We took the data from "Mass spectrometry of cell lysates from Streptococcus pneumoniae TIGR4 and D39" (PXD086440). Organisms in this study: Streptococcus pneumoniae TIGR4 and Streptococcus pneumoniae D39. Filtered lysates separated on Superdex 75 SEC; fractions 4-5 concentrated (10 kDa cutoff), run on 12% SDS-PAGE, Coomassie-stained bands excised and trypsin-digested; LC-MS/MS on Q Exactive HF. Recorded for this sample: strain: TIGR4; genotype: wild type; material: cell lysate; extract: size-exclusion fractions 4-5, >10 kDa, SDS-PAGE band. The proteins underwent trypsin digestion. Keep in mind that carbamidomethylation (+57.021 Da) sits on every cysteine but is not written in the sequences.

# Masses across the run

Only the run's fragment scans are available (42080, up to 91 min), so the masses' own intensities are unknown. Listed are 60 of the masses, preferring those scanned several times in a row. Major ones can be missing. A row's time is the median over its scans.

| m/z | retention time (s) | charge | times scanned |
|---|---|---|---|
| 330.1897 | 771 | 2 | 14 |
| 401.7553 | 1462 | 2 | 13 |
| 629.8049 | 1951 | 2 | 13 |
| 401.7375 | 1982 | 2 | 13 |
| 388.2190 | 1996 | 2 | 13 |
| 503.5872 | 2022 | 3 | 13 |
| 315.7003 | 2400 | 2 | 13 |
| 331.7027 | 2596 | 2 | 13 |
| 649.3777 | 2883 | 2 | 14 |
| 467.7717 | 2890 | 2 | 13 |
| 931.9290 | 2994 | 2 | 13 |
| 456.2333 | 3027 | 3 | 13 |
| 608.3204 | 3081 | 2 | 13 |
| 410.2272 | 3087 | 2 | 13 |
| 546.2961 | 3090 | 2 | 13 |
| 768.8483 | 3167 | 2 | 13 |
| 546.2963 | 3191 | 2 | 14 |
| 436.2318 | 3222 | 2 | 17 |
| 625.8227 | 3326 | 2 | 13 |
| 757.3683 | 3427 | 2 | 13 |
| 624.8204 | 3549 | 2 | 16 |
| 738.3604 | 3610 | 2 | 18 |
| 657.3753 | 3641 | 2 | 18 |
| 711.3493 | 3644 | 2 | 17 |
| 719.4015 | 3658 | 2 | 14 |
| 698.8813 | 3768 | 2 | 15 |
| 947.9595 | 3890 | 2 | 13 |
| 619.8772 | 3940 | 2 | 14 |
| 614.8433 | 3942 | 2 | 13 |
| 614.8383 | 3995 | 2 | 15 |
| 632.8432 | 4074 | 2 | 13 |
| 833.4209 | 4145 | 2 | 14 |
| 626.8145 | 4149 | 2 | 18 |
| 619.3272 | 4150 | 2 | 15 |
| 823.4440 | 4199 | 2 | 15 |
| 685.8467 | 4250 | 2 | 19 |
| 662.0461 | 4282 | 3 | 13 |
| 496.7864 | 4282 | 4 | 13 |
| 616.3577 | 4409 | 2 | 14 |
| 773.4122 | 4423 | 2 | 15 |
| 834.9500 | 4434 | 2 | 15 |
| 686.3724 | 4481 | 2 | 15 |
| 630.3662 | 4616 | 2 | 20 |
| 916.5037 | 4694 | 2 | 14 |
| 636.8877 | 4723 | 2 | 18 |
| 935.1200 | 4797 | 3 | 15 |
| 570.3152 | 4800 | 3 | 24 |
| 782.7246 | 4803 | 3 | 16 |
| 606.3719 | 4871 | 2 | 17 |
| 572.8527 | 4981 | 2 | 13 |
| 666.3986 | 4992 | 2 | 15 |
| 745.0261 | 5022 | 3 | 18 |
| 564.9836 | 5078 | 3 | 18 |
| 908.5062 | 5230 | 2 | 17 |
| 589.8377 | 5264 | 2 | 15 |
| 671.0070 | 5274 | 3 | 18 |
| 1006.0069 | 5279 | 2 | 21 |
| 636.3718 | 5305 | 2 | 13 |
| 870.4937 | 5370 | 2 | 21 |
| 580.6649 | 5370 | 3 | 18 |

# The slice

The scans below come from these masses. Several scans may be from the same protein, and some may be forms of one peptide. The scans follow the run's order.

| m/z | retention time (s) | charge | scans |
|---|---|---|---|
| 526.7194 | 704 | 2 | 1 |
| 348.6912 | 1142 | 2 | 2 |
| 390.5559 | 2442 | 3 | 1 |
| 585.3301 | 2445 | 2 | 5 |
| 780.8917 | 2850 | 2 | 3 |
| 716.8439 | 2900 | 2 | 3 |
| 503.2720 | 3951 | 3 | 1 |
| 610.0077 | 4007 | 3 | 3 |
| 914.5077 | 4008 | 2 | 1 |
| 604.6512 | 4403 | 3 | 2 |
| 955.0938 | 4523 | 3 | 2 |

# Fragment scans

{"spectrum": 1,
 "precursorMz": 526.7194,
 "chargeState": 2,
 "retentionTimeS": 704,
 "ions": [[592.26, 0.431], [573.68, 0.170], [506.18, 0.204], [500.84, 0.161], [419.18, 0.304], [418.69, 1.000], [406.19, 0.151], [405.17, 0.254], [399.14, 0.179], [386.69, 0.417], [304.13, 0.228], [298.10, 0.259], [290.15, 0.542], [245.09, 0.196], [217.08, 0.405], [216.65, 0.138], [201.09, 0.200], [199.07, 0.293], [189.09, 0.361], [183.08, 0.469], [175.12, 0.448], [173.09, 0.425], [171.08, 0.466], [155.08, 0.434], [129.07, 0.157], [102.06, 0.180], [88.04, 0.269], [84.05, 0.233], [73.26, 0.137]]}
Candidates, best first:
- TDPM(+15.99)SNSER [good, 90%]
Source protein: RNA-binding protein KhpB (kphB, A0A0H2ZPS7)
Ions assigned:
* 418.69 = y7(2+)
* 175.12 = y1
* 592.26 = y5
* 386.69 = y7-CH4SO(2+)
* 217.08 = b2
* 189.09 = a2
* 199.07 = b2-H2O
* 88.04 = imm D
* 84.05 = imm E-H2O
* 102.06 = imm E

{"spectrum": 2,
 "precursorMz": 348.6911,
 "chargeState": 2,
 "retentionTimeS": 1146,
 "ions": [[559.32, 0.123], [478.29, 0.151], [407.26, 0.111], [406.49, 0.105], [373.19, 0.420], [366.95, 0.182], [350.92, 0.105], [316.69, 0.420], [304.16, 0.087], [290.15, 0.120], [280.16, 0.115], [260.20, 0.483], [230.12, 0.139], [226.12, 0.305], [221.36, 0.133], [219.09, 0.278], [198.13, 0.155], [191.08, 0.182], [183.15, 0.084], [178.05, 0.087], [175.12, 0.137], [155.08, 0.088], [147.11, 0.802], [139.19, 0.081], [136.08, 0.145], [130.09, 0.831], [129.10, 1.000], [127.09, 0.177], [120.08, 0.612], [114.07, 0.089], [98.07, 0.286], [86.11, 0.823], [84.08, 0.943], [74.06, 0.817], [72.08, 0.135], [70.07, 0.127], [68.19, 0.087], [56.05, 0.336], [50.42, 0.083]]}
Candidates, best first: unknown

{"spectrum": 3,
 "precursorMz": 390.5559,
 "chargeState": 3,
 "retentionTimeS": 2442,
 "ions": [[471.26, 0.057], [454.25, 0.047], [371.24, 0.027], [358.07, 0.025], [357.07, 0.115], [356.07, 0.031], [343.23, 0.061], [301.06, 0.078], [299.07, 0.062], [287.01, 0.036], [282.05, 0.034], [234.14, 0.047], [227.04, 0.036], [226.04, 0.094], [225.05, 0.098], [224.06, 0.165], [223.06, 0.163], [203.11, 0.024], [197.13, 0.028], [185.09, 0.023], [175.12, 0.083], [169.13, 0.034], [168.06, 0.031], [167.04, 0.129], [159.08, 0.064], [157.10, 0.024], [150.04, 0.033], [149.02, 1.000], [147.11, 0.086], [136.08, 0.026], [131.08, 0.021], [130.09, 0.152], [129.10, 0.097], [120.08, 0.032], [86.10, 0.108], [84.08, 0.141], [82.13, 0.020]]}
Candidates, best first:
- KINDLNEPVK [good, 90%]
Source protein: RNA-binding protein KhpB (kphB, A0A0H2ZPS7)
Ions assigned:
* 130.09 = y1-NH3
* 86.10 = imm L/I
* 129.10 = y1-H2O
* 147.11 = y1
* 343.23 = y3
* 471.26 = b4

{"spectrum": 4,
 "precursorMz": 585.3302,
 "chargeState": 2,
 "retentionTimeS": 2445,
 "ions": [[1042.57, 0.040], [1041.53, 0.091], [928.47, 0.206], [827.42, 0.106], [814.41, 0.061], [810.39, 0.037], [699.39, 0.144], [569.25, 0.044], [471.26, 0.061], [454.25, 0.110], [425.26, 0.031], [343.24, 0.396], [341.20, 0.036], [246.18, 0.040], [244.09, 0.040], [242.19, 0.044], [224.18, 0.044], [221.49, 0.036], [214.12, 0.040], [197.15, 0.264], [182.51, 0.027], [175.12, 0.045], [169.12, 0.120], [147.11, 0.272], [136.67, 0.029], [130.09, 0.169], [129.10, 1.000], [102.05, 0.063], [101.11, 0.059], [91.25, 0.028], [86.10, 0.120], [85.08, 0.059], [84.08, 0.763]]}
The same neutral mass as scan 3, in a different charge state and at about the same time. Recurring here: that scan's b4, y1 and y3.
Candidates, best first:
- KINDLNEPVK [firm, 99%]
Source protein: RNA-binding protein KhpB (kphB, A0A0H2ZPS7)
Ions assigned:
* 129.10 = y1-H2O
* 84.08 = imm K-NH3
* 343.24 = y3
* 147.11 = y1
* 928.47 = y8
* 86.10 = imm L/I
* 827.42 = b7
* 102.05 = imm E
* 471.26 = b4
* 101.11 = a1
* 224.18 = b2-H2O
* 242.19 = b2
* 246.18 = y2
* 810.39 = b7-NH3
* 341.20 = y6-H2O(2+)

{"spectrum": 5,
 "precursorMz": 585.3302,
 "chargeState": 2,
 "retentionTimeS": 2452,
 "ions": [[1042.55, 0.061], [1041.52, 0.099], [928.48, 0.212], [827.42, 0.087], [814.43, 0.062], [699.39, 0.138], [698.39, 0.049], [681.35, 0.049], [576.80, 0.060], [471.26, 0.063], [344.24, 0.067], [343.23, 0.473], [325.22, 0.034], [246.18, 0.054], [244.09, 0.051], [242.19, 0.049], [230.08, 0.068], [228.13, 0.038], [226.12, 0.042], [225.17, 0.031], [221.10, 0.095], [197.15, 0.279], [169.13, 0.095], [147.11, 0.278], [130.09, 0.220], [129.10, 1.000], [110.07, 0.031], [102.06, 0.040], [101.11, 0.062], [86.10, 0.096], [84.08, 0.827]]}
The same precursor as scan 4 and at about the same time. Recurring here: that scan's b2, b4, b7, y1, y2 and y8.
Candidates, best first:
- KINDLNEPVK [firm, 99%]
Source protein: RNA-binding protein KhpB (kphB, A0A0H2ZPS7)
Ions assigned:
* 129.10 = y1-H2O
* 147.11 = y1
* 928.48 = y8
* 86.10 = imm L/I
* 827.42 = b7
* 471.26 = b4
* 101.11 = a1
* 814.43 = y7
* 246.18 = y2
* 698.39 = b6
* 242.19 = b2
* 102.06 = imm E

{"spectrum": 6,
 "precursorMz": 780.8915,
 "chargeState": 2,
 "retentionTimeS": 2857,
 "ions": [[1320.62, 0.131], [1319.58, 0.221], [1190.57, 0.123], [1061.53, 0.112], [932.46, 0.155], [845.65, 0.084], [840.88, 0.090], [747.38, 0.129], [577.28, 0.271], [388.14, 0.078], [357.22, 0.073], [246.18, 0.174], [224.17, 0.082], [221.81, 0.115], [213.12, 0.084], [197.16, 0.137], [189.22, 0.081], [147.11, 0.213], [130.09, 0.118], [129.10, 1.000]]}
Candidates, best first:
- KIEEEGQGISDEVK [firm, 99%]
Source protein: RNA-binding protein KhpB (kphB, A0A0H2ZPS7)
Ions assigned:
* 129.10 = y1-H2O
* 577.28 = y5
* 1319.58 = y12
* 147.11 = y1
* 246.18 = y2
* 932.46 = y9
* 747.38 = y7
* 1190.57 = y11
* 130.09 = y1-NH3
* 1061.53 = y10
* 224.17 = b2-H2O
* 357.22 = y3-H2O

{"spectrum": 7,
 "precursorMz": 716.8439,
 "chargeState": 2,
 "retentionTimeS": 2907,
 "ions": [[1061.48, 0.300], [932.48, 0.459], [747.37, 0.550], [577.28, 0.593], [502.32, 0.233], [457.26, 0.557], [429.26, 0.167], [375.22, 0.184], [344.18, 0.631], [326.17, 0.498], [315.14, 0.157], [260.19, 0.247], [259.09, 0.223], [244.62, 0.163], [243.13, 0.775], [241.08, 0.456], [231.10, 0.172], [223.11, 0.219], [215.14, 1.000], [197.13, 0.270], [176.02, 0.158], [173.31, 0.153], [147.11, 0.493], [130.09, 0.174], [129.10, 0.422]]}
Relative to scan 6, the neutral mass is about 128.10 Da lighter. The peaks in common include scan 6's y1, y5 and y9.
Candidates, best first:
- IEEEGQGISDEVK [good, 90%]
Source protein: RNA-binding protein KhpB (kphB, A0A0H2ZPS7)
Ions assigned:
* 215.14 = a2
* 243.13 = b2
* 344.18 = a3
* 577.28 = y5
* 147.11 = y1
* 932.48 = y9
* 241.08 = int. EE-H2O
* 129.10 = y1-H2O
* 259.09 = int. EE
* 375.22 = y3
* 130.09 = y1-NH3
* 231.10 = int. EE-CO

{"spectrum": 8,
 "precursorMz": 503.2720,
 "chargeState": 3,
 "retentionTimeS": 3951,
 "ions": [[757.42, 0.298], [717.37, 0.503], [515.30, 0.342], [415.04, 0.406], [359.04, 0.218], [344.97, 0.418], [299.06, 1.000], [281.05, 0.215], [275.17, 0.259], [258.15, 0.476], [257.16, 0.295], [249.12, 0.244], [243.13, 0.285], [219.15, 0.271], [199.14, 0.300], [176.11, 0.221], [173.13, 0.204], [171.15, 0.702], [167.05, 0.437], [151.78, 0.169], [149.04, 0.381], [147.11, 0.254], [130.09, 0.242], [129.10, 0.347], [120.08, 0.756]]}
Candidates, best first:
- VVFTGSTVEEAIQK [good, 90%]
Source protein: RNA-binding protein KhpB (kphB, A0A0H2ZPS7)
Ions assigned:
* 120.08 = imm F
* 171.15 = a2
* 717.37 = y6
* 258.15 = y2-NH3
* 129.10 = y1-H2O
* 199.14 = b2
* 257.16 = y2-H2O
* 275.17 = y2
* 147.11 = y1
* 130.09 = y1-NH3

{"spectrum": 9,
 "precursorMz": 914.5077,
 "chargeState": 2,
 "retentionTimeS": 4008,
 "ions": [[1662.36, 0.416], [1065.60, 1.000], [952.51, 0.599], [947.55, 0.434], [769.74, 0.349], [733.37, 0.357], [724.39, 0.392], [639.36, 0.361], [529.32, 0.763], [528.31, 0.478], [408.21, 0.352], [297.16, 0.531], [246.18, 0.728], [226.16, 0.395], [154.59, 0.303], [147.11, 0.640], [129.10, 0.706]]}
Candidates, best first:
- KPAQVDIEAISETTVVK [good, 90%]
Source protein: RNA-binding protein KhpB (kphB, A0A0H2ZPS7)
Ions assigned:
* 1065.60 = b10
* 246.18 = y2
* 129.10 = y1-H2O
* 147.11 = y1
* 952.51 = b9
* 297.16 = int. PAQ
* 947.55 = y9
* 226.16 = b2
* 639.36 = b6
* 733.37 = b14-H2O(2+)

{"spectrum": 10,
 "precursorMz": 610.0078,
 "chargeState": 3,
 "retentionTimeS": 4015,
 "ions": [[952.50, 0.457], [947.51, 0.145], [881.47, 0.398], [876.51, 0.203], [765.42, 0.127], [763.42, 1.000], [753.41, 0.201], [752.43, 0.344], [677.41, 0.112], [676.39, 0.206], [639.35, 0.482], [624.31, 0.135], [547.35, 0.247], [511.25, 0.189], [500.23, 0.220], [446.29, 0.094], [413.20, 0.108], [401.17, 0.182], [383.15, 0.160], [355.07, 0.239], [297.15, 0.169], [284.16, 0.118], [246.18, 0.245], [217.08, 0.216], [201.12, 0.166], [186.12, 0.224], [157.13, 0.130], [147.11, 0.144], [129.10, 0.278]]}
Same neutral mass as scan 9, at another charge and at about the same time. Shared peaks include scan 9's b6, b9, y1 and y2.
Candidates, best first:
- KPAQVDIEAISETTVVK [firm, 99%]
Source protein: RNA-binding protein KhpB (kphB, A0A0H2ZPS7)
Ions assigned:
* 763.42 = y7
* 639.35 = b6
* 952.50 = b9
* 881.47 = b8
* 752.43 = b7
* 129.10 = y1-H2O
* 547.35 = y5
* 246.18 = y2
* 676.39 = y6
* 876.51 = y8
* 297.15 = int. PAQ
* 201.12 = int. IS
* 147.11 = y1
* 446.29 = y4

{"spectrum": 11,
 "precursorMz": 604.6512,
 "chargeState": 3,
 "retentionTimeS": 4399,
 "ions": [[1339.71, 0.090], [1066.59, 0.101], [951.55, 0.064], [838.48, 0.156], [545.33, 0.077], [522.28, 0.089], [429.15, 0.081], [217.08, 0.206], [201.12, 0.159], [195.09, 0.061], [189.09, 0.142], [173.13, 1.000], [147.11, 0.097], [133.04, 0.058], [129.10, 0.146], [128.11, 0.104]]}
Candidates, best first:
- TVSEETVDLGHVVDAIK [good, 90%]
Source protein: RNA-binding protein KhpB (kphB, A0A0H2ZPS7)
Ions assigned:
* 173.13 = a2
* 217.08 = int. SE
* 201.12 = b2
* 838.48 = y8
* 129.10 = y1-H2O
* 189.09 = int. SE-CO
* 1066.59 = y10
* 147.11 = y1
* 545.33 = y5
* 951.55 = y9

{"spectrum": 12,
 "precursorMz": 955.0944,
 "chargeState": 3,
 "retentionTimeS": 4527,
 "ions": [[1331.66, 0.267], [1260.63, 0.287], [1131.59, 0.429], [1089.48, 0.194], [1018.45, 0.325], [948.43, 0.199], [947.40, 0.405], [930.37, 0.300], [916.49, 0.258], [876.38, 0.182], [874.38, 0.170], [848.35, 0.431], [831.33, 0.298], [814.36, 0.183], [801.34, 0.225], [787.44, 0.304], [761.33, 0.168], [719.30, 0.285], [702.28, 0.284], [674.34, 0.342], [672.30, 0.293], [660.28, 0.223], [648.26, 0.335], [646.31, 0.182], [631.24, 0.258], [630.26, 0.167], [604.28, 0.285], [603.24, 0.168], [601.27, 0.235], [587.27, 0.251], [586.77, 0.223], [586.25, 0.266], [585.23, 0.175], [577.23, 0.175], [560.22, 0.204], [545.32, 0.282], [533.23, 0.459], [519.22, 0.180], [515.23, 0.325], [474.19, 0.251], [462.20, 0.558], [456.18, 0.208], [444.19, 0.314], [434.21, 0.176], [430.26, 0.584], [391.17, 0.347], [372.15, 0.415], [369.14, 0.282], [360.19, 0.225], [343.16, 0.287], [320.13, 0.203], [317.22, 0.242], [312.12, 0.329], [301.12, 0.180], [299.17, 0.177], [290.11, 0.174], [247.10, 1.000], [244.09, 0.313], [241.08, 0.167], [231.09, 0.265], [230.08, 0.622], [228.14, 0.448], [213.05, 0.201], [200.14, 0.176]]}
Candidates, best first:
- EEAGADDLETEQDQAESQELEDLGLK as its M+1 isotope [good, 90%]
Source protein: RNA-binding protein KhpB (kphB, A0A0H2ZPS7)
Ions assigned:
* 1131.59 = y10
* 312.12 = b3-H2O
* 930.37 = b9
* 1260.63 = y11
* 369.14 = b4-H2O
* 545.32 = y5
* 1331.66 = y12
* 916.49 = y8
* 317.22 = y3
* 801.34 = b8
* 241.08 = b2-H2O

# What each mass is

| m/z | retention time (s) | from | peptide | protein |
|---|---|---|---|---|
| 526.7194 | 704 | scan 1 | TDPM(+15.99)SNSER | kphB |
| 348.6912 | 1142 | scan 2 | unknown | - |
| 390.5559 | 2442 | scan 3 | KINDLNEPVK | kphB |
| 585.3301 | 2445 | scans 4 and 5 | KINDLNEPVK | kphB |
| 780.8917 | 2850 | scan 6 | KIEEEGQGISDEVK | kphB |
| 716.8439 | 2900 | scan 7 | IEEEGQGISDEVK | kphB |
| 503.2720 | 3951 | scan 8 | VVFTGSTVEEAIQK | kphB |
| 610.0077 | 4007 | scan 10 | KPAQVDIEAISETTVVK | kphB |
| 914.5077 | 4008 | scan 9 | KPAQVDIEAISETTVVK | kphB |
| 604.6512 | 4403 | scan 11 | TVSEETVDLGHVVDAIK | kphB |
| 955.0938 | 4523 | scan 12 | EEAGADDLETEQDQAESQELEDLGLK as its M+1 isotope | kphB |

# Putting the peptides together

- Scans 1, 3, 4, 5, 6, 7, 8, 9, 10, 11 and 12: 8 peptides of RNA-binding protein KhpB (kphB, A0A0H2ZPS7). These scans cover residues 2-15, 46-62, 74-114, 148-173 and 289-297 of its 328 residues.